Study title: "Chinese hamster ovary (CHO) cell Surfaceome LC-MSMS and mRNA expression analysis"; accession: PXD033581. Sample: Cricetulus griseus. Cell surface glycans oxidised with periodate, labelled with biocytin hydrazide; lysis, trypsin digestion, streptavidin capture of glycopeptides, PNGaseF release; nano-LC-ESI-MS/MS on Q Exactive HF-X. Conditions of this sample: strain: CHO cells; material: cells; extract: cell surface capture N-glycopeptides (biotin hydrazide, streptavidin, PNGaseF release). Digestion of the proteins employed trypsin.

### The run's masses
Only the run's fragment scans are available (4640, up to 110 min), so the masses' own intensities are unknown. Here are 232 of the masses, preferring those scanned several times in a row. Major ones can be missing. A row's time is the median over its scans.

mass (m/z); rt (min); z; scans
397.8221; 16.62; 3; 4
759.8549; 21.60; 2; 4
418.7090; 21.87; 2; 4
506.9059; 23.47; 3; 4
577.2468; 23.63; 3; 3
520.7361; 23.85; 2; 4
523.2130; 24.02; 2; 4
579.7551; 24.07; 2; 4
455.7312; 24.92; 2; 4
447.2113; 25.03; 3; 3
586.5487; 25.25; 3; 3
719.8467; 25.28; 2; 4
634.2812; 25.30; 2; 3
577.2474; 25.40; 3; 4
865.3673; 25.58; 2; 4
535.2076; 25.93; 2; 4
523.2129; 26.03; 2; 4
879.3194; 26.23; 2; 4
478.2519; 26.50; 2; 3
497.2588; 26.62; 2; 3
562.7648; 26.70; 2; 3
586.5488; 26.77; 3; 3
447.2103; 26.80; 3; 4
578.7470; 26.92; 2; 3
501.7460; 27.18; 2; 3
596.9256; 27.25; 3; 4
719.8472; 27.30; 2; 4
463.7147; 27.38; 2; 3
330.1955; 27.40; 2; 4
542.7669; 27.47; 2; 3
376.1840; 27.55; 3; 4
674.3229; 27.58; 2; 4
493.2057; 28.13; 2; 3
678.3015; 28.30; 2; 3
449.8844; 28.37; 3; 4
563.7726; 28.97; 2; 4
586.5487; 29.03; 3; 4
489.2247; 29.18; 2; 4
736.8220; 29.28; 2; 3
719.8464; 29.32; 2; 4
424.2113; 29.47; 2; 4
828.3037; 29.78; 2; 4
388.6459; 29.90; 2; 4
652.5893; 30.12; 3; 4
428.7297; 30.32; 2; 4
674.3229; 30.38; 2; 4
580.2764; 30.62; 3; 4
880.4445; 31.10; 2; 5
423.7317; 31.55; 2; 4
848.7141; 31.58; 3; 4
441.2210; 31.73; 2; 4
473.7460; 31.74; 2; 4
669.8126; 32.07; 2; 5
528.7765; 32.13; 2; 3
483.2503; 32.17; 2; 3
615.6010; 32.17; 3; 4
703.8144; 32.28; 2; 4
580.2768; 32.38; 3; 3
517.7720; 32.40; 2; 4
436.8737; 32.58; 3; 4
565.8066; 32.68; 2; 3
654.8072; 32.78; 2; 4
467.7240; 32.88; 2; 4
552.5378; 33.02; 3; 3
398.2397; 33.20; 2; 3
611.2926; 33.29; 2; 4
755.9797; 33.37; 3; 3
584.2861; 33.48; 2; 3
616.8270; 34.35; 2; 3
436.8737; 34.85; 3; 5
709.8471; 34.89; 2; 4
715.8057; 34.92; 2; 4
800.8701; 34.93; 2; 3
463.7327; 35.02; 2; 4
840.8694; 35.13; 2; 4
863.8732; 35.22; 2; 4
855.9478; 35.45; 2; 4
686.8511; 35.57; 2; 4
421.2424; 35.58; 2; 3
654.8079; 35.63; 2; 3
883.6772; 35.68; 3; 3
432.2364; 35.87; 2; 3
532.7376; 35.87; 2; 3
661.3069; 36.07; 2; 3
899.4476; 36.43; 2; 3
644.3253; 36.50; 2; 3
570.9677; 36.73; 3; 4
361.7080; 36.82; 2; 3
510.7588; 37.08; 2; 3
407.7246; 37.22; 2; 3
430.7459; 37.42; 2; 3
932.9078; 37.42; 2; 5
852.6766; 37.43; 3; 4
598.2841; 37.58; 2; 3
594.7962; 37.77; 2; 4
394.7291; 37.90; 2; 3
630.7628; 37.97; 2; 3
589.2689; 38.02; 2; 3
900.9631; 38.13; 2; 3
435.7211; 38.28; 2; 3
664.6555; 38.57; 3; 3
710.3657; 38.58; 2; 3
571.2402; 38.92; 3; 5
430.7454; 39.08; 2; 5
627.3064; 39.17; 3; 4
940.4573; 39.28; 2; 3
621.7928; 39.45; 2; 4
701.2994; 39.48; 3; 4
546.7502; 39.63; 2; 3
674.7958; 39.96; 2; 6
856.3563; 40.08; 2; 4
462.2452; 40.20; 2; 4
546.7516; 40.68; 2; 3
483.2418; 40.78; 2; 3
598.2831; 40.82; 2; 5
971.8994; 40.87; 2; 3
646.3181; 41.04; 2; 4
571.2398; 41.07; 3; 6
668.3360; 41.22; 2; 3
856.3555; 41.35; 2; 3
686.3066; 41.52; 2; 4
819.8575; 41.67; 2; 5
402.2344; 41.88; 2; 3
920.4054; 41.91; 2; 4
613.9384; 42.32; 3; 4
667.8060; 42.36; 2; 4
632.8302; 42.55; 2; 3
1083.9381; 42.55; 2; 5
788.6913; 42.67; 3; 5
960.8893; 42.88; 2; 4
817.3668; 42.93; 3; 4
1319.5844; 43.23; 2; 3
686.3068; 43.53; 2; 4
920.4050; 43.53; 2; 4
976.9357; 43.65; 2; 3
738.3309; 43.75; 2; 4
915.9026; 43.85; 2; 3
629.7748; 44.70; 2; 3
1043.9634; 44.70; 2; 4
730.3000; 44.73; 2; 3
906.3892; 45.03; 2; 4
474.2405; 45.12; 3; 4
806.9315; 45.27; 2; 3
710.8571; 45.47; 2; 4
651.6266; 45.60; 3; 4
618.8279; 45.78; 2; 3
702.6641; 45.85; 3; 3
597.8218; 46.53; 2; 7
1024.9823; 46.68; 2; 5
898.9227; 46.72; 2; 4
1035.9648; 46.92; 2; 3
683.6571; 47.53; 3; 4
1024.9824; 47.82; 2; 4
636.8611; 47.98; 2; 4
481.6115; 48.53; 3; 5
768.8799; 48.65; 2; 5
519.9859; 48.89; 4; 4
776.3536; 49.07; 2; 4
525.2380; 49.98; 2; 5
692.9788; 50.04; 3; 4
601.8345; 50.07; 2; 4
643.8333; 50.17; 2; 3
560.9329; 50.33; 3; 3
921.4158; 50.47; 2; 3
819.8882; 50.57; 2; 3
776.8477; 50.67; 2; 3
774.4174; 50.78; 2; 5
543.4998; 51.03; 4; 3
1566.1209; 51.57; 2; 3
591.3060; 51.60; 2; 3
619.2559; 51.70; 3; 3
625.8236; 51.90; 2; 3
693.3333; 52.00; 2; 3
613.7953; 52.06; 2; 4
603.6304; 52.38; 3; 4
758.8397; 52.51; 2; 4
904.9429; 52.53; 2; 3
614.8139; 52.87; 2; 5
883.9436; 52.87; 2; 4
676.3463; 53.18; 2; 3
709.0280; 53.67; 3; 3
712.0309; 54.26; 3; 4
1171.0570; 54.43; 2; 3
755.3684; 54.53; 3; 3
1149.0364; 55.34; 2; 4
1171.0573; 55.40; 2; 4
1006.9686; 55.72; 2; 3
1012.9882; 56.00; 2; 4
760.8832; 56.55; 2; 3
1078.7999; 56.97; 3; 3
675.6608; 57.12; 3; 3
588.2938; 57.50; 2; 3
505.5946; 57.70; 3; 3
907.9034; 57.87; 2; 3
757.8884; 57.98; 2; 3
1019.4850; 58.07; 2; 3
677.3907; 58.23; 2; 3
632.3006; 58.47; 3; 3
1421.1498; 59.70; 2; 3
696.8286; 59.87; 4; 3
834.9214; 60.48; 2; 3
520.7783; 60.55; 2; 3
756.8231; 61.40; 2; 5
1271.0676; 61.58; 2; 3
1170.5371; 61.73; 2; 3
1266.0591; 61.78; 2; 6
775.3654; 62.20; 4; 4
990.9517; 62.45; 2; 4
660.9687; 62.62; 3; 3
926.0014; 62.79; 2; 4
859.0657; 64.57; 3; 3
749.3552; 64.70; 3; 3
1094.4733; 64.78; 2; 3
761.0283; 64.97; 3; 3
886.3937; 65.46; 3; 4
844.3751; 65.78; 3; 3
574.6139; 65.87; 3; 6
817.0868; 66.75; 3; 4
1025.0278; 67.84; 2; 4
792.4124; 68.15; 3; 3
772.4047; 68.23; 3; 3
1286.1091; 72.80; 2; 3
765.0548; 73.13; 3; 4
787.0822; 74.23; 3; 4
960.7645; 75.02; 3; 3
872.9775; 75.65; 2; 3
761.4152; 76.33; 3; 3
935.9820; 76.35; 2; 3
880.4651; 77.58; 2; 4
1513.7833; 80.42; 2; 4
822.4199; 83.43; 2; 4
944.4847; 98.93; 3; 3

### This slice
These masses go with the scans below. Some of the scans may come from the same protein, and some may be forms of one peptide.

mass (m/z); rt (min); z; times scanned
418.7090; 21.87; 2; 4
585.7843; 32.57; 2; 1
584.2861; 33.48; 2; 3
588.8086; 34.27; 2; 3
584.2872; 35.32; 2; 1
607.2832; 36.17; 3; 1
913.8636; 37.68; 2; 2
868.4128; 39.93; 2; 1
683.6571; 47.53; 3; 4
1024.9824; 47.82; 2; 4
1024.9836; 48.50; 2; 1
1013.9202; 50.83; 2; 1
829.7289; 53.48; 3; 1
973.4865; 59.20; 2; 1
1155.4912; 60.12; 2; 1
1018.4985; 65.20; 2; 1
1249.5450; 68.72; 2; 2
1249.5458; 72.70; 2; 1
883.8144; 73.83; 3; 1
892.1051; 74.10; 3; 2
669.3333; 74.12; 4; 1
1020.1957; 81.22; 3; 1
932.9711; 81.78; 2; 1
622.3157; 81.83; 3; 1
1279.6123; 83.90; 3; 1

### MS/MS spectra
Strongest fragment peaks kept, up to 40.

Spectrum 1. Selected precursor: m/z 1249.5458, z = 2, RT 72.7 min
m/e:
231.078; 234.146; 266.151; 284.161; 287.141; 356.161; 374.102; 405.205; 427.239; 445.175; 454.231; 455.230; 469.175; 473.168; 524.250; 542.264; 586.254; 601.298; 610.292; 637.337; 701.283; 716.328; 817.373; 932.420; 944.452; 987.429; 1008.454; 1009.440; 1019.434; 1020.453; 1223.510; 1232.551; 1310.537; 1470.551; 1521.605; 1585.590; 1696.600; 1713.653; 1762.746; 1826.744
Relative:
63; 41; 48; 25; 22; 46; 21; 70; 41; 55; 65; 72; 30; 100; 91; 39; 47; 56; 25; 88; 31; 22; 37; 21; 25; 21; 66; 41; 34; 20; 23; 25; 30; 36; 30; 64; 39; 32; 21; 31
What each peak is:
mz,ion
234.146,y2 +SK
454.231,y4 +GY
601.298,y5 +F
716.328,y6 +D
817.373,y7 +T
1019.434,y9 +SD
1223.510,y11 +GM[+15.9949]
1310.537,y12 +S
1585.590,y14 +NC[+58.0055]
1713.653,y15 +Q
1826.744,y16 +L
1696.600,y15-NH3
356.161,b3-NH3
455.230,b4-NH3
542.264,b5-NH3
266.151,PVS-H2O internal
284.161,PVS internal
Best hit: QFPVSLLQNC[+58.0055]SGM[+15.9949]SDTDFGYSK [probable, 90%]
Source protein: Sodium/potassium-transporting ATPase subunit beta (I79_000753, G3GSY1)

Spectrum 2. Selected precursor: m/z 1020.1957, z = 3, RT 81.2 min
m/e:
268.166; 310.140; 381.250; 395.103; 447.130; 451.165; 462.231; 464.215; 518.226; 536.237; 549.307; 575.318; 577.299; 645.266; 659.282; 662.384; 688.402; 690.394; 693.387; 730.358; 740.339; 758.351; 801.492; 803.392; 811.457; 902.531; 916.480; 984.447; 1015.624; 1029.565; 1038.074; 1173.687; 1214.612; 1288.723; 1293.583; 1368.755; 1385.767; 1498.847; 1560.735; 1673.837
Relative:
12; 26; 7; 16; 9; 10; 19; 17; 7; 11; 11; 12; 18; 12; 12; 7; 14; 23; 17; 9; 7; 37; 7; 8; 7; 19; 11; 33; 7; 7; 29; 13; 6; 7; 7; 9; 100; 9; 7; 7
What each peak is:
mz,ion
462.231,y4
575.318,y5 +L
688.402,y6 +L
801.492,y7 +L
902.531,y8 +T
1015.624,y9 +I
1173.687,y11 +GT
Best hit: VVC[+58.0055]GGGDLPEPPDPGLLPNGTITLLLSNNK [uncertain, 60%] or something else [uncertain, 40%]
Source protein: Adhesion G protein-coupled receptor A2 (Adgra2, A0A9J7F910), if the peptide is right

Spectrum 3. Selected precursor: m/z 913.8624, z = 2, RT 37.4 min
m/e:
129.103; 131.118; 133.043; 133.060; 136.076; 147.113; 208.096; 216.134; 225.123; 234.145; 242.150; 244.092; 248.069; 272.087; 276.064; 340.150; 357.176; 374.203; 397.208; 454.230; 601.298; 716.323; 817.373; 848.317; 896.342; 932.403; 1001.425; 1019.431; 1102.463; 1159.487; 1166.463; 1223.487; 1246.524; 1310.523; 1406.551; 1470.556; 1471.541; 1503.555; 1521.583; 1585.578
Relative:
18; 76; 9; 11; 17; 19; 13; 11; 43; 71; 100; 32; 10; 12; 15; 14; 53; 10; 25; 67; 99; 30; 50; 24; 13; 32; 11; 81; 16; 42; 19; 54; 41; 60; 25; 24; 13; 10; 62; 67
Against scan 1, this peptide measures about 671.37 Da lighter. The peaks in common include scan 1's y4, y5, y6, y7, y9, y11, y12 and y14.
What each peak is:
mz,ion
147.113,y1 +K
234.145,y2 +S
397.208,y3 +Y
454.230,y4 +G
601.298,y5 +F
716.323,y6 +D
817.373,y7 +T
932.403,y8 +D
1019.431,y9 +S
1166.463,y10 +M[+15.9949]
1223.487,y11 +G
1310.523,y12 +S
1471.541,y13 +C[+58.0055]
1585.578,y14 +N
242.150,b2 +LQ
129.103,y1-H2O
216.134,y2-H2O
1001.425,y9-H2O
1102.463,y10-CH4SO
1159.487,y11-CH4SO
1246.524,y12-CH4SO
1521.583,y14-CH4SO
848.317,y15-H2O++
225.123,b2-NH3
248.069,NC[+58.0055]-CO internal
276.064,NC[+58.0055] internal
136.076,imm(Y)
Best hit: LQNC[+58.0055]SGM[+15.9949]SDTDFGYSK [probable, 90%]
Source protein: Sodium/potassium-transporting ATPase subunit beta (I79_000753, G3GSY1)

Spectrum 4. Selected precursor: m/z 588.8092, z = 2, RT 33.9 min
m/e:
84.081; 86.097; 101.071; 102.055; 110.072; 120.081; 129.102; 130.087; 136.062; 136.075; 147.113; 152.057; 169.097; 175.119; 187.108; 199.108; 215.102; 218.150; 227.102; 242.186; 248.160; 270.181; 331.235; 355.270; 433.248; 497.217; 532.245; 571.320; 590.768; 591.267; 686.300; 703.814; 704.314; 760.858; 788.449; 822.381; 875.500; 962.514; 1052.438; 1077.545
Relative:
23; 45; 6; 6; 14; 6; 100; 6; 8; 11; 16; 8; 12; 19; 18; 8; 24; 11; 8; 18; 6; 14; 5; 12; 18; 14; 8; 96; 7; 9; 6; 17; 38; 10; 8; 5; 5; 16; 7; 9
What each peak is:
mz,ion
147.113,y1 +K
218.150,y2 +A
331.235,y3 +I
788.449,y7
962.514,y9 +SS
1077.545,y10 +D
215.102,b2 +VD
129.102,y1-H2O
130.087,y1-NH3
187.108,a2
84.081,imm(K-NH3)
86.097,imm(L/I)
101.071,imm(Q)
Best hit: VDSSN[+0.9840]QTLIAK [probable, 90%]
Source protein: Adenylate cyclase type 9 (Adcy9, A0A9J7GD34)

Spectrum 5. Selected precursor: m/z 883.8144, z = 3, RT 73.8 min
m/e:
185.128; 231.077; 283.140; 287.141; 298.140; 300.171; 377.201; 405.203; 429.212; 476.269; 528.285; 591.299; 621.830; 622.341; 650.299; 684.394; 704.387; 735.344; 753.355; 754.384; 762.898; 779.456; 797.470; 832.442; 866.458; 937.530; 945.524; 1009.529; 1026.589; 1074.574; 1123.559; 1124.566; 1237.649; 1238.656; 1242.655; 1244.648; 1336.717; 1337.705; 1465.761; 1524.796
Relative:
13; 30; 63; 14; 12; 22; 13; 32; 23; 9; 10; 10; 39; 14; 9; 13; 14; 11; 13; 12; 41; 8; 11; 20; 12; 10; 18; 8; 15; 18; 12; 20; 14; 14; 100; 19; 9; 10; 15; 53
What each peak is:
mz,ion
377.201,y3 +TEK
476.269,y4 +V
591.299,y5 +N[+0.9840]
704.387,y6 +L
832.442,y7 +Q
945.524,y8 +L
1074.574,y9 +E
1242.655,y11 +PA
621.830,y11++
1524.796,y14 +PGQ
762.898,y14++
185.128,b2 +AL
684.394,b7
797.470,b8 +I
1026.589,b11 +SAA
754.384,y14-NH3++
779.456,b8-H2O
937.530,b10-H2O
283.140,PGQ internal
298.140,PAE internal
Best hit: ALVTLEGISAAVPGQPAELQLN[+0.9840]VTEK [secure, 99%]
Source protein: Intercellular adhesion molecule 5 (I79_005887, G3H6D2)

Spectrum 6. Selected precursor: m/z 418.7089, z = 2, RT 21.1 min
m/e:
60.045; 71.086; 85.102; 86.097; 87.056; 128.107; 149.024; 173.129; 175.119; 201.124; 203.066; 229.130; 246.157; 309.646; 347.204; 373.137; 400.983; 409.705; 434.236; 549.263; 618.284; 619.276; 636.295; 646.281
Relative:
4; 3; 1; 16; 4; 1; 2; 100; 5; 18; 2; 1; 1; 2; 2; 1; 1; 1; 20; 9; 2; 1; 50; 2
What each peak is:
mz,ion
175.119,y1 +R
246.157,y2 +A
347.204,y3 +T
434.236,y4 +S
549.263,y5 +N[+0.9840]
636.295,y6 +S
201.124,b2 +SL
229.130,y2-NH3
618.284,y6-H2O
309.646,y6-H2O++
60.045,a1
173.129,a2
409.705,precursor-H2O++
203.066,SN[+0.9840] internal
86.097,imm(L/I)
Best hit: SLSN[+0.9840]STAR [secure, 99%]
Source protein: Serpin H1 (Serpinh1, Q9Z1W7)

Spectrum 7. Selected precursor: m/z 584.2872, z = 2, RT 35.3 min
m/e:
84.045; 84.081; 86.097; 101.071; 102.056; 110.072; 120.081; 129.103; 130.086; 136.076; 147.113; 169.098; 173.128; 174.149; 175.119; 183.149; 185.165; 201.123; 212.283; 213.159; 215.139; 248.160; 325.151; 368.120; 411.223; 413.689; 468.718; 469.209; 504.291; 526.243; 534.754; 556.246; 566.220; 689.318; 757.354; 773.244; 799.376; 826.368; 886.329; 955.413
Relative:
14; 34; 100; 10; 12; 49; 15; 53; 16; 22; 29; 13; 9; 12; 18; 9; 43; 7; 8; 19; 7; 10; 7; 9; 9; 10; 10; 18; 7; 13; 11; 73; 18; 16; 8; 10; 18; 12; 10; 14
What each peak is:
mz,ion
147.113,y1 +K
248.160,y2 +T
411.223,y3 +Y
526.243,y4 +N[+0.9840]
689.318,y5 +Y
826.368,y6 +H
413.689,y6++
955.413,y7 +E
534.754,y8++ +L
213.159,b2 +VL
757.354,b6
129.103,y1-H2O
130.086,y1-NH3
469.209,y7-H2O++
185.165,a2
84.045,imm(E-H2O)
84.081,imm(K-NH3)
86.097,imm(L/I)
102.056,imm(E)
110.072,imm(H)
136.076,imm(Y)
Best hit: VLEHYN[+0.9840]YTK [secure, 99%]
Source protein: DNA (cytosine-5)-methyltransferase 1 (H671_4g12469, A0A061I9I5)

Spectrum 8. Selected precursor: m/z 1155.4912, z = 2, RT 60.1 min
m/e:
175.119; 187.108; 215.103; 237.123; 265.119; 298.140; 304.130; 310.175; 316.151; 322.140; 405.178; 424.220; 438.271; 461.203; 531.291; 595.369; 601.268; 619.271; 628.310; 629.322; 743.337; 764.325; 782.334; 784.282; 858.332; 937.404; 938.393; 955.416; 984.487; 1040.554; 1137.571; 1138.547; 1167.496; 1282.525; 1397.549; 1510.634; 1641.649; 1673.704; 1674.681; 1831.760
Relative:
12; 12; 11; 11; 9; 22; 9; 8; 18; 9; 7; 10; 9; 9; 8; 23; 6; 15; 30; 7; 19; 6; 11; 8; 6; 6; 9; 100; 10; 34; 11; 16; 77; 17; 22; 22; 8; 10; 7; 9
What each peak is:
mz,ion
310.175,y2 +YK
424.220,y3 +N
628.310,y5 +GF
743.337,y6 +D
955.416,y8 +PD
1167.496,y10 +PD
1282.525,y11 +D
1397.549,y12 +D
1510.634,y13 +L
1673.704,y14 +Y
1831.760,y16 +GT
215.103,b2 +N[+0.9840]V
316.151,b3 +T
937.404,y8-H2O
938.393,y8-NH3
298.140,b3-H2O
461.203,b4-H2O
619.271,b6-H2O
782.334,b7-H2O
187.108,a2
237.123,TY-CO internal
265.119,TY internal
304.130,TYG-H2O internal
322.140,TYG internal
Best hit: N[+0.9840]VTYGTYLDDPDPDDGFNYK [secure, 98%]
Source protein: Calumenin (I79_003123, G3GZ90)

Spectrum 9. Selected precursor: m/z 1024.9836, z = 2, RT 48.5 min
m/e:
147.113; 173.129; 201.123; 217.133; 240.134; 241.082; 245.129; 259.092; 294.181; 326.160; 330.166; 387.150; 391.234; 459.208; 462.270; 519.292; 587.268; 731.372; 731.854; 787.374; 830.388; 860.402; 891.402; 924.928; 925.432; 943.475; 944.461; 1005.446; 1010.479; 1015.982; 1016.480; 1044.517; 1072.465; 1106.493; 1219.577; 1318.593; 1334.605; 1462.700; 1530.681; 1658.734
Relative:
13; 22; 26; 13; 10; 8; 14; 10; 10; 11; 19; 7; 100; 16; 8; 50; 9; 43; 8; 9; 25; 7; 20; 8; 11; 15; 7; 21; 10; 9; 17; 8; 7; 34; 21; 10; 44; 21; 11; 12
What each peak is:
mz,ion
147.113,y1 +K
294.181,y2 +F
391.234,y3 +P
462.270,y4 +A
519.292,y5 +G
731.372,y7 +PD
1334.605,y12
1462.700,y13 +K
731.854,y13++
860.402,y15++ +EQ
924.928,y16++ +E
201.123,b2 +SL
330.166,b3 +E
459.208,b4 +E
587.268,b5 +Q
1318.593,b11
1530.681,b13 +PD
1658.734,b15 +GA
787.374,y14-NH3++
173.129,a2
1015.982,precursor-H2O++
217.133,PF-CO internal
241.082,EE-H2O internal
245.129,PF internal
259.092,EE internal
387.150,EEQ internal
925.432,y16++ isotope
1016.480,precursor-H2O++ isotope
Best hit: SLEEQKNLTNC[+58.0055]PDGAPFK [probable, 90%]
Source protein: Sodium/potassium-transporting ATPase subunit beta (I79_000753, G3GSY1)

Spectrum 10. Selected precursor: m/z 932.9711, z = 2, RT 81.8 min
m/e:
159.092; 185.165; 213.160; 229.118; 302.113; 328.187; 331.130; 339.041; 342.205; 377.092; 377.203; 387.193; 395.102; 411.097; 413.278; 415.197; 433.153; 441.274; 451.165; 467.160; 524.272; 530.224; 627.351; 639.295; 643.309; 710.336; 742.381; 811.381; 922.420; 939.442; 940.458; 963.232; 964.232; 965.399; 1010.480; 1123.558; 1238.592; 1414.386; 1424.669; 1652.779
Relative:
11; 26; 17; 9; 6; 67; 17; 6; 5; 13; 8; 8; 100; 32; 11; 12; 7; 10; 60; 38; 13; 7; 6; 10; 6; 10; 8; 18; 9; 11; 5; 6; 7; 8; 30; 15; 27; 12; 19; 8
What each peak is:
mz,ion
377.203,y3 +TEK
524.272,y4 +F
639.295,y5 +N[+0.9840]
710.336,y6 +A
811.381,y7 +T
939.442,y8 +Q
1010.480,y9 +A
1123.558,y10 +L
1238.592,y11 +D
1424.669,y12 +W
1652.779,y14 +DL
213.160,b2 +VI
328.187,b3 +D
441.274,b4 +L
627.351,b5 +W
742.381,b6 +D
922.420,y8-NH3
185.165,a2
413.278,a4
229.118,ID internal
302.113,WD internal
342.205,IDL internal
415.197,DLW internal
530.224,DLWD internal
159.092,imm(W)
Best hit: VIDLWDLAQTAN[+0.9840]FTEK [secure, 99%]
Source protein: Alpha-2-macroglobulin receptor-associated protein (Lrpap1, A0A8C2MNG9)

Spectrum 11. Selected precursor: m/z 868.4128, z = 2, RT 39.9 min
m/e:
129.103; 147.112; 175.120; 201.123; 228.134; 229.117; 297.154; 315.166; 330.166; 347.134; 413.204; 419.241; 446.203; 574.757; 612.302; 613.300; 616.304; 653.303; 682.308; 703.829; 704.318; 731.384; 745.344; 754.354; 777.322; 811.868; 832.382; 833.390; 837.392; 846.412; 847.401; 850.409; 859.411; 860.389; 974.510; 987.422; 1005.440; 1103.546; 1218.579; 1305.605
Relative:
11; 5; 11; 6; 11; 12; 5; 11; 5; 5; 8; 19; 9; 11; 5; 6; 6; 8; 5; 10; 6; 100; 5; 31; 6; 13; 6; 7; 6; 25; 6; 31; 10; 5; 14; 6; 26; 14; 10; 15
What each peak is:
mz,ion
175.120,y1 +R
419.241,y3 +PF
731.384,y6 +PTN
846.412,y7 +D
974.510,y8 +K
1103.546,y9 +E
1218.579,y10 +D
1305.605,y11 +S
653.303,y11++
703.829,y12++ +T
754.354,y13++ +T
811.868,y14++ +N[+0.9840]
229.117,b2 +IN[+0.9840]
330.166,b3 +T
1005.440,b9
745.344,y13-H2O++
413.204,b4-H2O
987.422,b9-H2O
201.123,a2
859.411,precursor-H2O++
Best hit: IN[+0.9840]TTSDEKDPTNPFR [secure, 99%]
Source protein: Disintegrin and metalloproteinase domain-containing protein 10 (Adam10, A0A9J7JMM9)

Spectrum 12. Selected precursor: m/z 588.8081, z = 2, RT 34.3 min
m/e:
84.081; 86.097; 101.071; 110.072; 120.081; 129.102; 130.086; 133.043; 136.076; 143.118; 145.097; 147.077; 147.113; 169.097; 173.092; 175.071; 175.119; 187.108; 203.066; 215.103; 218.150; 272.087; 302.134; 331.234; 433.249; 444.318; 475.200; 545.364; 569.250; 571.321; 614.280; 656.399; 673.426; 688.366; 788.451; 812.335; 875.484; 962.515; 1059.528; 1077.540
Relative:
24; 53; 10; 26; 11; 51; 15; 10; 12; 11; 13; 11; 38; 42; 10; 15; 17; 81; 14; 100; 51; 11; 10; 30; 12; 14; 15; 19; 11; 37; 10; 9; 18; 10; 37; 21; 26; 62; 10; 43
The same precursor as scan 4 and at about the same time. Shared peaks include that scan's b2, y1, y2, y3, y7, y9 and y10.
What each peak is:
mz,ion
147.113,y1 +K
218.150,y2 +A
331.234,y3 +I
444.318,y4 +L
545.364,y5 +T
673.426,y6 +Q
788.451,y7 +N[+0.9840]
875.484,y8 +S
962.515,y9 +S
1077.540,y10 +D
215.103,b2 +VD
302.134,b3 +S
129.102,y1-H2O
130.086,y1-NH3
656.399,y6-NH3
1059.528,y10-H2O
187.108,a2
147.077,SS-CO internal
175.071,SS internal
203.066,DS internal
84.081,imm(K-NH3)
86.097,imm(L/I)
101.071,imm(Q)
Best hit: VDSSN[+0.9840]QTLIAK [secure, 99%]
Source protein: Adenylate cyclase type 9 (Adcy9, A0A9J7GD34)

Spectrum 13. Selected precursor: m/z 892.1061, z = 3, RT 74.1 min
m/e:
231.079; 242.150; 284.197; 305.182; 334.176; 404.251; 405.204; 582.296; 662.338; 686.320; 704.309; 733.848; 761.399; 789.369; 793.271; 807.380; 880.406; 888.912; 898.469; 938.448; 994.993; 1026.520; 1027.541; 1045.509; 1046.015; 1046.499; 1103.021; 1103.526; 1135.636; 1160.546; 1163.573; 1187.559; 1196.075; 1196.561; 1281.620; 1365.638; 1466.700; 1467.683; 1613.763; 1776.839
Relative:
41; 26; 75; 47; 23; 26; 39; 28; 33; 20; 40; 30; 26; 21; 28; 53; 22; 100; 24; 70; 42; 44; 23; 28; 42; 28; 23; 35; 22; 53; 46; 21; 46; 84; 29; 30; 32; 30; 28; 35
What each peak is:
mz,ion
305.182,y3 +SAK
404.251,y4 +V
662.338,y6 +EE
761.399,y7 +V
898.469,y8 +H
1026.520,y10 +GA
1163.573,y11 +H
582.296,y11++
1365.638,y13 +SD
1466.700,y14 +T
733.848,y14++
1613.763,y15 +F
807.380,y15++
938.448,y17++ +VY
994.993,y18++ +L
1045.509,y19++ +T
1103.021,y20++ +D
1160.546,y21++ +N[+0.9840]
1196.075,y22++ +A
284.197,b3 +LGL
1776.839,b17
888.912,b17++
1187.559,y22-NH3++
880.406,b17-NH3++
242.150,GLA internal
1046.015,y19++ isotope
1103.526,y20++ isotope
Best hit: LGLAN[+0.9840]DTLVYFTSDHGAHVEEVSAK [probable, 95%]
Source protein: Steryl-sulfatase (LOC113838854, A0A9J7K1Z7)

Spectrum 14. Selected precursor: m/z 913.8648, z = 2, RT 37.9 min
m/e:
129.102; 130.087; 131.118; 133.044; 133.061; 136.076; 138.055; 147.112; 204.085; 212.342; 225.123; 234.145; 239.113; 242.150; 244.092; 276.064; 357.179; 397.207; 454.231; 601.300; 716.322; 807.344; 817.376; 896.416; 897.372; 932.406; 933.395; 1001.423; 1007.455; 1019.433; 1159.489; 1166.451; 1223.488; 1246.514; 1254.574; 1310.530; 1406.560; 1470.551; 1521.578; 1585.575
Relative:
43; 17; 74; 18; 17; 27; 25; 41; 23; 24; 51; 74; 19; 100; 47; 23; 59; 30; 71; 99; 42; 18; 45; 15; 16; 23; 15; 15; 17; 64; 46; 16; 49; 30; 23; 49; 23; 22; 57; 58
The same precursor as scan 3. The peaks in common include that scan's y6, y7, y8, y9, y10, y11, y12 and y14.
What each peak is:
mz,ion
147.112,y1 +K
234.145,y2 +S
397.207,y3 +Y
454.231,y4 +G
601.300,y5 +F
716.322,y6 +D
817.376,y7 +T
932.406,y8 +D
1019.433,y9 +S
1166.451,y10 +M[+15.9949]
1223.488,y11 +G
1310.530,y12 +S
1585.575,y14 +NC[+58.0055]
242.150,b2 +LQ
129.102,y1-H2O
130.087,y1-NH3
1001.423,y9-H2O
1159.489,y11-CH4SO
1521.578,y14-CH4SO
225.123,b2-NH3
276.064,NC[+58.0055] internal
136.076,imm(Y)
Best hit: LQNC[+58.0055]SGM[+15.9949]SDTDFGYSK [probable, 90%]
Source protein: Sodium/potassium-transporting ATPase subunit beta (I79_000753, G3GSY1)

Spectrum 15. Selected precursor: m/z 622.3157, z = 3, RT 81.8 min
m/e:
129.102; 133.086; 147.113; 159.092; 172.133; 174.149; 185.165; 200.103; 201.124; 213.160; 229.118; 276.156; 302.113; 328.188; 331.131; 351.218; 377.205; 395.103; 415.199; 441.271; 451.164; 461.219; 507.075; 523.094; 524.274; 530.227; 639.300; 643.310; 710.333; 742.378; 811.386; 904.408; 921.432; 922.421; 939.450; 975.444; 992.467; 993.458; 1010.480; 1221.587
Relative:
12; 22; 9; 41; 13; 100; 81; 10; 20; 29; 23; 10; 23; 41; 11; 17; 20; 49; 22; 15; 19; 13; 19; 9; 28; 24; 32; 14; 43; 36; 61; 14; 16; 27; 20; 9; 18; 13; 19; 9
Same neutral mass as scan 10, in a different charge state and at about the same time. The peaks in common include scan 10's b6, y3, y4, y5, y6, y7, y8 and y9.
What each peak is:
mz,ion
147.113,y1 +K
276.156,y2 +E
377.205,y3 +T
524.274,y4 +F
639.300,y5 +N[+0.9840]
710.333,y6 +A
811.386,y7 +T
939.450,y8 +Q
1010.480,y9 +A
213.160,b2 +VI
328.188,b3 +D
441.271,b4 +L
742.378,b6 +WD
129.102,y1-H2O
921.432,y8-H2O
922.421,y8-NH3
461.219,y8-H2O++
992.467,y9-H2O
993.458,y9-NH3
185.165,a2
200.103,AQ internal
201.124,ID-CO internal
229.118,ID internal
302.113,WD internal
415.199,DLW internal
530.227,DLWD internal
159.092,imm(W)
Best hit: VIDLWDLAQTAN[+0.9840]FTEK [secure, 99%]
Source protein: Alpha-2-macroglobulin receptor-associated protein (Lrpap1, A0A8C2MNG9)

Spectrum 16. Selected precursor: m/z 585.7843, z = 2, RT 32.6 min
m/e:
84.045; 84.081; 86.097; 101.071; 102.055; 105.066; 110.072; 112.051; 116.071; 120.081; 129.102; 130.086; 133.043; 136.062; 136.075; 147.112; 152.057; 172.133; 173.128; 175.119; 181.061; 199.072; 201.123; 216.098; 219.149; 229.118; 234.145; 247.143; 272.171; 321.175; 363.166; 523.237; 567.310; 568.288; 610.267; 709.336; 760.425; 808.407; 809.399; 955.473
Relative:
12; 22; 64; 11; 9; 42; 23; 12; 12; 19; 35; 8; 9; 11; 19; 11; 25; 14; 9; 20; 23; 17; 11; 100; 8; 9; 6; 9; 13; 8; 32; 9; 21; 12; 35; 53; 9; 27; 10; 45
What each peak is:
mz,ion
147.112,y1 +K
234.145,y2 +S
321.175,y3 +S
523.237,y5 +SN[+0.9840]
610.267,y6 +S
709.336,y7 +V
808.407,y8 +V
955.473,y9 +F
216.098,b2 +SQ
363.166,b3 +F
129.102,y1-H2O
130.086,y1-NH3
199.072,b2-NH3
219.149,FV-CO internal
247.143,FV internal
84.045,imm(Q-NH3)
84.081,imm(K-NH3)
101.071,imm(Q)
120.081,imm(F)
Best hit: SQFVVSSN[+0.9840]SSK [probable, 95%]
Source protein: matriptase (St14, A0A9J7FSE3)

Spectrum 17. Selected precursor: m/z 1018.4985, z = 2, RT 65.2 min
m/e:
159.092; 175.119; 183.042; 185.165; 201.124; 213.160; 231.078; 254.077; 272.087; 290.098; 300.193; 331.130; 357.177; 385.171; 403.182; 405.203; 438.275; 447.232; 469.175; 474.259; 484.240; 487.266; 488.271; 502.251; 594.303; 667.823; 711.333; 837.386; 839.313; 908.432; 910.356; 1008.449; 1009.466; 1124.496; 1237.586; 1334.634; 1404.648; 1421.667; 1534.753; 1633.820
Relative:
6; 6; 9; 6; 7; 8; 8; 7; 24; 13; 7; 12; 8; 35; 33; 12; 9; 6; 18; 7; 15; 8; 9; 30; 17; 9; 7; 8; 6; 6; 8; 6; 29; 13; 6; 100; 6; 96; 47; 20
What each peak is:
mz,ion
175.119,y1 +R
447.232,y4 +SAN
594.303,y5 +F
837.386,y7 +QN[+0.9840]
908.432,y8 +A
1009.466,y9 +T
1124.496,y10 +D
1237.586,y11 +L
1334.634,y12 +P
667.823,y12++
1421.667,y13 +S
711.333,y13++
1534.753,y14 +I
1633.820,y15 +V
290.098,b3 +DSS
403.182,b4 +I
502.251,b5 +V
1404.648,y13-NH3
272.087,b3-H2O
385.171,b4-H2O
484.240,b5-H2O
474.259,a5
185.165,IV-CO internal
201.124,SI internal
213.160,IV internal
300.193,SIV internal
Best hit: DSSIVISPLDTAQN[+0.9840]FSANR [probable, 95%]
Source protein: Adenylate cyclase type 9 (Adcy9, A0A9J7GD34)

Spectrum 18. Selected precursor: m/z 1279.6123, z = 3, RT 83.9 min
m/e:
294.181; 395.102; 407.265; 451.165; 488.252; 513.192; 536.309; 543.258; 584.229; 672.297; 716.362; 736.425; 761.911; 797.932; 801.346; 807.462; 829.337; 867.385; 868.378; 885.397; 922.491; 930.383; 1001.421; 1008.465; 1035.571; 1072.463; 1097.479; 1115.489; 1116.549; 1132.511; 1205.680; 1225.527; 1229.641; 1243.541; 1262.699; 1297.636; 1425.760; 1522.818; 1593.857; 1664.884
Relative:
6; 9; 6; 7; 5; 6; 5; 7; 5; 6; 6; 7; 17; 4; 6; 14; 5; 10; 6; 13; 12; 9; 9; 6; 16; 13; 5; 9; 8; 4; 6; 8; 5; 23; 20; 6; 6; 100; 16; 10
What each peak is:
mz,ion
294.181,y2 +FK
407.265,y3 +L
536.309,y4 +E
736.425,y6 +SL
807.462,y7 +A
922.491,y8 +D
1035.571,y9 +L
1205.680,y11 +GI
1262.699,y12 +G
1425.760,y13 +Y
1522.818,y14 +P
761.911,y14++
1593.857,y15 +A
1664.884,y16 +A
1297.636,y24++
584.229,b6
885.397,b9 +TTV
1115.489,b11 +TE
1243.541,b12 +Q
867.385,b9-H2O
868.378,b9-NH3
1097.479,b11-H2O
1225.527,b12-H2O
488.252,PYGGI internal
513.192,PADNN[+0.9840] internal
543.258,PM[+15.9949]LGQ internal
672.297,PM[+15.9949]LGQE internal
Best hit: APADNN[+0.9840]TTVTEQPM[+15.9949]LGQEEEAAPYGGILDASLELFK [uncertain, 50%] or APADN[+0.9840]NTTVTEQPM[+15.9949]LGQEEEAAPYGGILDASLELFK [outside chance, 35%] or something else [outside chance, 15%]
Localization is not certain.
Source protein: Transient receptor potential cation channel subfamily V member 2 (Trpv2, A0A8C2MCB2)

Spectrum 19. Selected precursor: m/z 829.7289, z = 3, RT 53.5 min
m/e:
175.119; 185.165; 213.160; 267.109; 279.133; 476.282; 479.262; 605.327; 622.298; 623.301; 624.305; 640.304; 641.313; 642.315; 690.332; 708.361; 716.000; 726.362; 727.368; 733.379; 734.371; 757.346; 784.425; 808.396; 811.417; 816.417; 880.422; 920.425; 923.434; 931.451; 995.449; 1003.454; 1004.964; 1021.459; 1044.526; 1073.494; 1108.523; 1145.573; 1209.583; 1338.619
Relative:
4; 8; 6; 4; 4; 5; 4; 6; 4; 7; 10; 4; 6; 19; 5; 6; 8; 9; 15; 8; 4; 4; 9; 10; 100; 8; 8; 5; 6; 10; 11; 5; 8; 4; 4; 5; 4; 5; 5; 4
Compared with scan 7, this peptide measures about 1319.61 Da heavier. The peaks in common include scan 7's b2 and b6. Moved by the same mass, divided by the ion's charge: that scan's y6++ to 1073.494 (y17++ here).
What each peak is:
mz,ion
175.119,y1 +R
476.282,y4 +TLS
605.327,y5 +E
733.379,y6 +Q
880.422,y7 +M[+15.9949]
995.449,y8 +D
1108.523,y9 +L
1209.583,y10 +T
1338.619,y11 +E
923.434,y15++
1004.964,y16++ +Y
1073.494,y17++ +H
716.000,y17+++
213.160,b2 +VL
479.262,b4 +EH
642.315,b5 +Y
757.346,b6 +N[+0.9840]
920.425,b7 +Y
1021.459,b8 +T
690.332,b11++ +KET
816.417,y7-CH4SO
931.451,y8-CH4SO
624.305,b5-H2O
1003.454,b8-H2O
185.165,a2
808.396,precursor-CH4SO+++
267.109,EH internal
Best hit: VLEHYN[+0.9840]YTKETLDM[+15.9949]QETLSR [secure, 98%]
Source protein: DNA (cytosine-5)-methyltransferase 1 (H671_4g12469, A0A061I9I5)

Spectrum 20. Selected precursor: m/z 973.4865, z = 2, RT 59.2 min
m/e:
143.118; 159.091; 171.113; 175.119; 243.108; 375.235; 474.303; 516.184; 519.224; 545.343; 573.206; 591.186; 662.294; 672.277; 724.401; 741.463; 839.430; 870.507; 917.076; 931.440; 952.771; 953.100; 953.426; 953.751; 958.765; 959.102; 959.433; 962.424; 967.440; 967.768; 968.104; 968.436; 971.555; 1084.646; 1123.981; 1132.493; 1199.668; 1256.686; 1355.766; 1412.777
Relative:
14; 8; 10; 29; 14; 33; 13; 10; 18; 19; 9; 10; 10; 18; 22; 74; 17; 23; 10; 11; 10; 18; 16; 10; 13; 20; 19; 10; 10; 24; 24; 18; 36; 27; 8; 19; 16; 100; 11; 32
What each peak is:
mz,ion
175.119,y1 +R
375.235,y3 +SL
474.303,y4 +V
545.343,y5 +A
741.463,y7 +PV
870.507,y8 +E
971.555,y9 +T
1084.646,y10 +L
Best hit: AGTSGC[+58.0055]GVGNLTEPVAVSLR [probable, 90%]
Source protein: Adhesion G protein-coupled receptor A2 (Adgra2, A0A9J7F910)

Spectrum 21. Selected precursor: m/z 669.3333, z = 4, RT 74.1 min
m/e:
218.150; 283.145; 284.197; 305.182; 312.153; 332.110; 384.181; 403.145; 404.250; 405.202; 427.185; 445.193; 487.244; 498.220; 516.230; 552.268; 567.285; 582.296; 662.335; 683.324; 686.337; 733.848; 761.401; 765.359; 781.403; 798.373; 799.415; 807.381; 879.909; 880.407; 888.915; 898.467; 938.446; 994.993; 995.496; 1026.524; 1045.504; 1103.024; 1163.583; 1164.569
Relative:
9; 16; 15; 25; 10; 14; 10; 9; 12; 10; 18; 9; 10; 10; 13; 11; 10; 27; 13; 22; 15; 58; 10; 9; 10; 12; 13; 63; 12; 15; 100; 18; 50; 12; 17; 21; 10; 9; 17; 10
The same neutral mass as scan 13, in a different charge state and at about the same time. Shared peaks include scan 13's y11, y11++, y14++, y15++, y17++, y18++, y19++ and y20++.
What each peak is:
mz,ion
218.150,y2 +AK
305.182,y3 +S
404.250,y4 +V
662.335,y6 +EE
761.401,y7 +V
898.467,y8 +H
1026.524,y10 +GA
1163.583,y11 +H
582.296,y11++
683.324,y13++ +SD
733.848,y14++ +T
807.381,y15++ +F
938.446,y17++ +VY
994.993,y18++ +L
1045.504,y19++ +T
1103.024,y20++ +D
284.197,b3 +LGL
686.337,b7
799.415,b8 +L
888.915,b17++
798.373,y15-H2O++
567.285,b6-H2O
781.403,b8-H2O
879.909,b17-H2O++
880.407,b17-NH3++
332.110,N[+0.9840]DT internal
403.145,AN[+0.9840]DT internal
445.193,N[+0.9840]DTL internal
995.496,y18++ isotope
Best hit: LGLAN[+0.9840]DTLVYFTSDHGAHVEEVSAK [probable, 95%]
Source protein: Steryl-sulfatase (LOC113838854, A0A9J7K1Z7)

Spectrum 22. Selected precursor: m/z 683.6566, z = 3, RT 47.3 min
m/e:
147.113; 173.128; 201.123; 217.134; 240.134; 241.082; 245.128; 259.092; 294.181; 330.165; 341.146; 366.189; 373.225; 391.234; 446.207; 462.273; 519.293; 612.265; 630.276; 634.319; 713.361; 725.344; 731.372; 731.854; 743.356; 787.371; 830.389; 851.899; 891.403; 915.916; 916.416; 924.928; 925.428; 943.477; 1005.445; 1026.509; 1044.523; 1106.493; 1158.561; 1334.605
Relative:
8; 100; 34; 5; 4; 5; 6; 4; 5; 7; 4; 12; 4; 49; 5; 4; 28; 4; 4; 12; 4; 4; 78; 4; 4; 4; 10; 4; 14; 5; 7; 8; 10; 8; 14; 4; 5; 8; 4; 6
The same neutral mass as scan 9, in a different charge state. The peaks in common include that scan's y2, y3, y4, y5, y7, y12, y13++ and y16++.
What each peak is:
mz,ion
147.113,y1 +K
294.181,y2 +F
391.234,y3 +P
462.273,y4 +A
519.293,y5 +G
634.319,y6 +D
731.372,y7 +P
366.189,y7++
1334.605,y12
731.854,y13++ +K
924.928,y16++ +EEQ
201.123,b2 +SL
330.165,b3 +E
373.225,y3-H2O
713.361,y7-H2O
787.371,y14-NH3++
915.916,y16-H2O++
916.416,y16-NH3++
1026.509,b9-NH3
173.128,a2
217.134,PF-CO internal
241.082,EE-H2O internal
245.128,PF internal
259.092,EE internal
341.146,PDGA internal
925.428,y16++ isotope
Best hit: SLEEQKNLTNC[+58.0055]PDGAPFK [probable, 90%]
Source protein: Sodium/potassium-transporting ATPase subunit beta (I79_000753, G3GSY1)

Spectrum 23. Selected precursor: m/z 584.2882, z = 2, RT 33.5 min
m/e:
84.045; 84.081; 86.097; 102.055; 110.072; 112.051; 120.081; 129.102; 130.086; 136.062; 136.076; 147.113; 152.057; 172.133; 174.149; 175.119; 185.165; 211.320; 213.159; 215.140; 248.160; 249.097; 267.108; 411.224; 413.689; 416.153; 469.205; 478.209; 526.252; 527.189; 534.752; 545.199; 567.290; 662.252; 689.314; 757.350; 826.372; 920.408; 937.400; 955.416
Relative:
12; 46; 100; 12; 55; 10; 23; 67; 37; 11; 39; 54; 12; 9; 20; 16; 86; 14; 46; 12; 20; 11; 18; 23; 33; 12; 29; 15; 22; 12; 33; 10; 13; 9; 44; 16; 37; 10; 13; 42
Same precursor as scan 7, but 2 min earlier. Shared peaks include that scan's y2, y3, y4, y5, y6, y6++, y7 and y8++.
What each peak is:
mz,ion
147.113,y1 +K
248.160,y2 +T
411.224,y3 +Y
526.252,y4 +N[+0.9840]
689.314,y5 +Y
826.372,y6 +H
413.689,y6++
955.416,y7 +E
478.209,y7++
534.752,y8++ +L
213.159,b2 +VL
757.350,b6
920.408,b7 +Y
129.102,y1-H2O
130.086,y1-NH3
937.400,y7-H2O
469.205,y7-H2O++
185.165,a2
249.097,EH-H2O internal
267.108,EH internal
416.153,HYN[+0.9840] internal
545.199,EHYN[+0.9840] internal
84.045,imm(E-H2O)
84.081,imm(K-NH3)
86.097,imm(L/I)
102.055,imm(E)
110.072,imm(H)
136.076,imm(Y)
Best hit: VLEHYN[+0.9840]YTK [secure, 99%]
Source protein: DNA (cytosine-5)-methyltransferase 1 (H671_4g12469, A0A061I9I5)

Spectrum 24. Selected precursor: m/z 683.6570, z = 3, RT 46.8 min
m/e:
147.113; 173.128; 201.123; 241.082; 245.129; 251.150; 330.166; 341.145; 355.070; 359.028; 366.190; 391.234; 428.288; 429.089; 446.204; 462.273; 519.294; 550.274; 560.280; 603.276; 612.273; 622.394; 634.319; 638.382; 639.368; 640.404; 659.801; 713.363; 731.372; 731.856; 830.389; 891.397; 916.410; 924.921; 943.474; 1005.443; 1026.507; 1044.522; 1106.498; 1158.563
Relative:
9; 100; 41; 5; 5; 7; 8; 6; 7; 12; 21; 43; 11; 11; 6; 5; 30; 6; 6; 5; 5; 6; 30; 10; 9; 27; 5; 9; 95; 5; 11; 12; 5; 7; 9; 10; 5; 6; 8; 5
The same precursor as scan 22. The peaks in common include that scan's y3, y4, y5, y6, y7, y7++, y13++ and y16++.
What each peak is:
mz,ion
147.113,y1 +K
391.234,y3 +PF
462.273,y4 +A
519.294,y5 +G
634.319,y6 +D
731.372,y7 +P
366.190,y7++
731.856,y13++
924.921,y16++ +EEQ
201.123,b2 +SL
330.166,b3 +E
659.801,b11++
713.363,y7-H2O
916.410,y16-NH3++
1026.507,b9-NH3
173.128,a2
245.129,PF internal
341.145,PDGA internal
Best hit: SLEEQKNLTNC[+58.0055]PDGAPFK [probable, 90%]
Source protein: Sodium/potassium-transporting ATPase subunit beta (I79_000753, G3GSY1)

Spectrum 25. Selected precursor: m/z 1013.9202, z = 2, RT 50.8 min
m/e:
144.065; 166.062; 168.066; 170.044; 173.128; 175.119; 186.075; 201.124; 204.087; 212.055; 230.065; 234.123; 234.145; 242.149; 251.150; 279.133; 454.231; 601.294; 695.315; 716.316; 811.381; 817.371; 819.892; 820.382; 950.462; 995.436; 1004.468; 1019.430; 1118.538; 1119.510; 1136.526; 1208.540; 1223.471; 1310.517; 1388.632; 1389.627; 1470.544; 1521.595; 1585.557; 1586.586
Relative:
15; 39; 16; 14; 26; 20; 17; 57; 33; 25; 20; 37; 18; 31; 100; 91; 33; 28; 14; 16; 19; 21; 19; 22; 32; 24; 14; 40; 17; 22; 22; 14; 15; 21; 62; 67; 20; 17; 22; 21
Against scan 14, this peptide measures about 200.11 Da heavier. Recurring here: scan 14's y4, y5, y6, y7, y9, y11, y12 and y14.
What each peak is:
mz,ion
234.145,y2 +SK
454.231,y4 +GY
601.294,y5 +F
716.316,y6 +D
817.371,y7 +T
1019.430,y9 +SD
1223.471,y11 +GM[+15.9949]
1310.517,y12 +S
1585.557,y14 +NC[+58.0055]
201.124,b2 +SL
173.128,a2
Best hit: SLLQNC[+58.0055]SGM[+15.9949]SDTDFGYSK [probable, 90%]
Source protein: Sodium/potassium-transporting ATPase subunit beta (I79_000753, G3GSY1)

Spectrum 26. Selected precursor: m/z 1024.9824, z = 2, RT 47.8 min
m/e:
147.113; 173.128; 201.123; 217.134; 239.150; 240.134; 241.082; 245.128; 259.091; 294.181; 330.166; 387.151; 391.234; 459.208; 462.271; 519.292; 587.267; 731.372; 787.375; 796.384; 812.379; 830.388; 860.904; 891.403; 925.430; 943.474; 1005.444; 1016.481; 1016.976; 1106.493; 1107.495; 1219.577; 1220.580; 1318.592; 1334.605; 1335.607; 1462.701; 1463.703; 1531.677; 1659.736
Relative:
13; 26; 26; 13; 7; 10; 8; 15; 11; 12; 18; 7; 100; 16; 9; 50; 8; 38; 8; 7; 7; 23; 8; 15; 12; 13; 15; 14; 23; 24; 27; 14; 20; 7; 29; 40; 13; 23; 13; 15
The same neutral mass as scan 24, in a different charge state. The peaks in common include that scan's b2, b3, y1, y3, y4, y5 and y7.
What each peak is:
mz,ion
147.113,y1 +K
294.181,y2 +F
391.234,y3 +P
462.271,y4 +A
519.292,y5 +G
731.372,y7 +PD
1334.605,y12
1462.701,y13 +K
201.123,b2 +SL
330.166,b3 +E
459.208,b4 +E
587.267,b5 +Q
1318.592,b11
787.375,y14-NH3++
812.379,b7-NH3
173.128,a2
217.134,PF-CO internal
241.082,EE-H2O internal
245.128,PF internal
259.091,EE internal
387.151,EEQ internal
1335.607,y12 isotope
1463.703,y13 isotope
Best hit: SLEEQKNLTNC[+58.0055]PDGAPFK [probable, 90%]
Source protein: Sodium/potassium-transporting ATPase subunit beta (I79_000753, G3GSY1)

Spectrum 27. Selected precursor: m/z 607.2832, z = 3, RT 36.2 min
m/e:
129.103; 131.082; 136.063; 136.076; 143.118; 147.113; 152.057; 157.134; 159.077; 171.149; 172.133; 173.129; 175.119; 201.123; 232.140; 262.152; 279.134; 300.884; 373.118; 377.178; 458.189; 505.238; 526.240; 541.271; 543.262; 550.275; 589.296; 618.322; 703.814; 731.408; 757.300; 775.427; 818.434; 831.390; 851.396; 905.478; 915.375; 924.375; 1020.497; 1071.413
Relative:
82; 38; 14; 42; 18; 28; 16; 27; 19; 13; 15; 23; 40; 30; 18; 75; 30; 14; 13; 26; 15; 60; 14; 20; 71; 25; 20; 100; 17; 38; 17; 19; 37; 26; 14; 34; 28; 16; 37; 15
What each peak is:
mz,ion
175.119,y1 +R
262.152,y2 +S
377.178,y3 +D
505.238,y4 +Q
618.322,y5 +L
731.408,y6 +L
818.434,y7 +S
905.478,y8 +S
831.390,y14++
159.077,b2 +SA
543.262,b5 +NRN
915.375,b8 +PC[+58.0055]N
458.189,b8++
526.240,b5-NH3
131.082,a2
173.129,SL-CO internal
201.123,SL internal
373.118,NPC[+58.0055] internal
Best hit: SANRNPC[+58.0055]NSSLLQDSR [probable, 90%]
Source protein: Adenylate cyclase type 9 (Adcy9, A0A9J7GD34)

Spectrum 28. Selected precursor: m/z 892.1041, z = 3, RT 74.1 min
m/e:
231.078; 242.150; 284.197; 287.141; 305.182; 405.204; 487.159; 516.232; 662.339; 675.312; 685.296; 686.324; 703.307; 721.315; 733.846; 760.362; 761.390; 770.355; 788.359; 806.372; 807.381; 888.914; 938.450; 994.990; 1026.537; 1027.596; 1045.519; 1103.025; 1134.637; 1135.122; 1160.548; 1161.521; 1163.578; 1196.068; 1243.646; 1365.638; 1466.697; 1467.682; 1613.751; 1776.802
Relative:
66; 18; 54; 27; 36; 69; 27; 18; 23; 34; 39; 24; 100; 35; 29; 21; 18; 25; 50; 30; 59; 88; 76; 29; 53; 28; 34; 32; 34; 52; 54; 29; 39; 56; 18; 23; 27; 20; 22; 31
Same precursor as scan 13 and at about the same time. Shared peaks include scan 13's y15, y15++, y17++, y18++, y19++, y20++, y21++ and y22++.
What each peak is:
mz,ion
305.182,y3 +SAK
662.339,y6 +EEV
761.390,y7 +V
1026.537,y10 +GAH
1163.578,y11 +H
1365.638,y13 +SD
1466.697,y14 +T
733.846,y14++
1613.751,y15 +F
807.381,y15++
1776.802,y16 +Y
938.450,y17++ +V
994.990,y18++ +L
1045.519,y19++ +T
1103.025,y20++ +D
1160.548,y21++ +N[+0.9840]
1196.068,y22++ +A
284.197,b3 +LGL
686.324,b7
888.914,b17++
242.150,GLA internal
Best hit: LGLAN[+0.9840]DTLVYFTSDHGAHVEEVSAK [secure, 99%]
Source protein: Steryl-sulfatase (LOC113838854, A0A9J7K1Z7)

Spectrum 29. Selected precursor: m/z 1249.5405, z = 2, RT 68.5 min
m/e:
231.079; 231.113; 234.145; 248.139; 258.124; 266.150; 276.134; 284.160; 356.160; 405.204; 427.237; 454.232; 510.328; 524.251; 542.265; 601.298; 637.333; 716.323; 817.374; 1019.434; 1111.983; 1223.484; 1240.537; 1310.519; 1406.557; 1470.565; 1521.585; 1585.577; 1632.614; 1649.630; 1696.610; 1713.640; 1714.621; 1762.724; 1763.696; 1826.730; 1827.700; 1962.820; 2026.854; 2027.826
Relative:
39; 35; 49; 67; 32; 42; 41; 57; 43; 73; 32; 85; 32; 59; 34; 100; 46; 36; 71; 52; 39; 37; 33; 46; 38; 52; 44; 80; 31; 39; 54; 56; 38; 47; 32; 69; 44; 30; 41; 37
Same precursor as scan 1, but 4 min earlier. The peaks in common include scan 1's y6, y7, y9, y11, y12, y14, y15 and y16.
What each peak is:
mz,ion
234.145,y2 +SK
454.232,y4 +GY
601.298,y5 +F
716.323,y6 +D
817.374,y7 +T
1019.434,y9 +SD
1223.484,y11 +GM[+15.9949]
1310.519,y12 +S
1585.577,y14 +NC[+58.0055]
1713.640,y15 +Q
1826.730,y16 +L
2026.854,y18 +SL
1111.983,y20++ +PV
276.134,b2 +QF
1521.585,y14-CH4SO
1649.630,y15-CH4SO
1696.610,y15-NH3
1762.724,y16-CH4SO
258.124,b2-H2O
356.160,b3-NH3
542.265,b5-NH3
2027.826,b18-NH3
248.139,a2
1240.537,precursor-H2O++
266.150,PVS-H2O internal
284.160,PVS internal
510.328,PVSLL internal
Best hit: QFPVSLLQNC[+58.0055]SGM[+15.9949]SDTDFGYSK [probable, 90%]
Source protein: Sodium/potassium-transporting ATPase subunit beta (I79_000753, G3GSY1)

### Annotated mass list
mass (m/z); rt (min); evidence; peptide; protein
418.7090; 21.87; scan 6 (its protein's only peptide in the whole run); SLSN[+0.9840]STAR; Serpinh1 (rests on one peptide)
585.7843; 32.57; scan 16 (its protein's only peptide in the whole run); SQFVVSSN[+0.9840]SSK; St14 (rests on one peptide)
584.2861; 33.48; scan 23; VLEHYN[+0.9840]YTK; DNA (cytosine-5)-methyltransferase 1 (A0A061I9I5)
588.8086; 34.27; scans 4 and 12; VDSSN[+0.9840]QTLIAK; Adcy9
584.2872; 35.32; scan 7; VLEHYN[+0.9840]YTK; DNA (cytosine-5)-methyltransferase 1 (A0A061I9I5)
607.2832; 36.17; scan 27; SANRNPC[+58.0055]NSSLLQDSR; Adcy9
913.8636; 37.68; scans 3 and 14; LQNC[+58.0055]SGM[+15.9949]SDTDFGYSK; Sodium/potassium-transporting ATPase subunit beta (G3GSY1)
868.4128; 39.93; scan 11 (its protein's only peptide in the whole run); IN[+0.9840]TTSDEKDPTNPFR; Adam10 (rests on one peptide)
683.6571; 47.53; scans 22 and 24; SLEEQKNLTNC[+58.0055]PDGAPFK; Sodium/potassium-transporting ATPase subunit beta (G3GSY1)
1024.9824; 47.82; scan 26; SLEEQKNLTNC[+58.0055]PDGAPFK; Sodium/potassium-transporting ATPase subunit beta (G3GSY1)
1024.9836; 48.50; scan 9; SLEEQKNLTNC[+58.0055]PDGAPFK; Sodium/potassium-transporting ATPase subunit beta (G3GSY1)
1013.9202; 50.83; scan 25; SLLQNC[+58.0055]SGM[+15.9949]SDTDFGYSK; Sodium/potassium-transporting ATPase subunit beta (G3GSY1)
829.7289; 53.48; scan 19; VLEHYN[+0.9840]YTKETLDM[+15.9949]QETLSR; DNA (cytosine-5)-methyltransferase 1 (A0A061I9I5)
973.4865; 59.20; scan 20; AGTSGC[+58.0055]GVGNLTEPVAVSLR; Adgra2
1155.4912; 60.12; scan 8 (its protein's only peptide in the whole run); N[+0.9840]VTYGTYLDDPDPDDGFNYK; Calumenin (G3GZ90) (rests on one peptide)
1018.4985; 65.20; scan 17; DSSIVISPLDTAQN[+0.9840]FSANR; Adcy9
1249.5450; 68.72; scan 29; QFPVSLLQNC[+58.0055]SGM[+15.9949]SDTDFGYSK; Sodium/potassium-transporting ATPase subunit beta (G3GSY1)
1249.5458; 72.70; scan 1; QFPVSLLQNC[+58.0055]SGM[+15.9949]SDTDFGYSK; Sodium/potassium-transporting ATPase subunit beta (G3GSY1)
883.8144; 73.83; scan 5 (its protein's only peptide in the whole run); ALVTLEGISAAVPGQPAELQLN[+0.9840]VTEK; Intercellular adhesion molecule 5 (G3H6D2) (rests on one peptide)
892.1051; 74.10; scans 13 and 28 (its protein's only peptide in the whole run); LGLAN[+0.9840]DTLVYFTSDHGAHVEEVSAK; Steryl-sulfatase (A0A9J7K1Z7) (rests on one peptide)
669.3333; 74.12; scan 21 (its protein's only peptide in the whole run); LGLAN[+0.9840]DTLVYFTSDHGAHVEEVSAK; Steryl-sulfatase (A0A9J7K1Z7) (rests on one peptide)
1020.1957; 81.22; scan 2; VVC[+58.0055]GGGDLPEPPDPGLLPNGTITLLLSNNK (uncertain); Adgra2, if the peptide is right
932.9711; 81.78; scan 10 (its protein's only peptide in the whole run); VIDLWDLAQTAN[+0.9840]FTEK; Lrpap1 (rests on one peptide)
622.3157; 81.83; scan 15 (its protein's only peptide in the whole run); VIDLWDLAQTAN[+0.9840]FTEK; Lrpap1 (rests on one peptide)
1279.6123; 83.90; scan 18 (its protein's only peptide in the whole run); APADNN[+0.9840]TTVTEQPM[+15.9949]LGQEEEAAPYGGILDASLELFK (site uncertain); Trpv2 (rests on one peptide)

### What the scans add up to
- Scans 1, 3, 9, 14, 22, 24, 25, 26 and 29: 4 peptides of Sodium/potassium-transporting ATPase subunit beta (I79_000753, G3GSY1). These scans cover residues 121-138 and 148-169 of its 282 residues.
- Scans 4, 12, 17 and 27: 3 peptides of Adenylate cyclase type 9 (Adcy9, A0A9J7GD34). These scans cover residues 202-212 and 962-992 of its 1373 residues.
- Scans 7, 19 and 23: 2 peptides of DNA (cytosine-5)-methyltransferase 1 (H671_4g12469, A0A061I9I5). These scans cover residues 14-33 of its 2024 residues.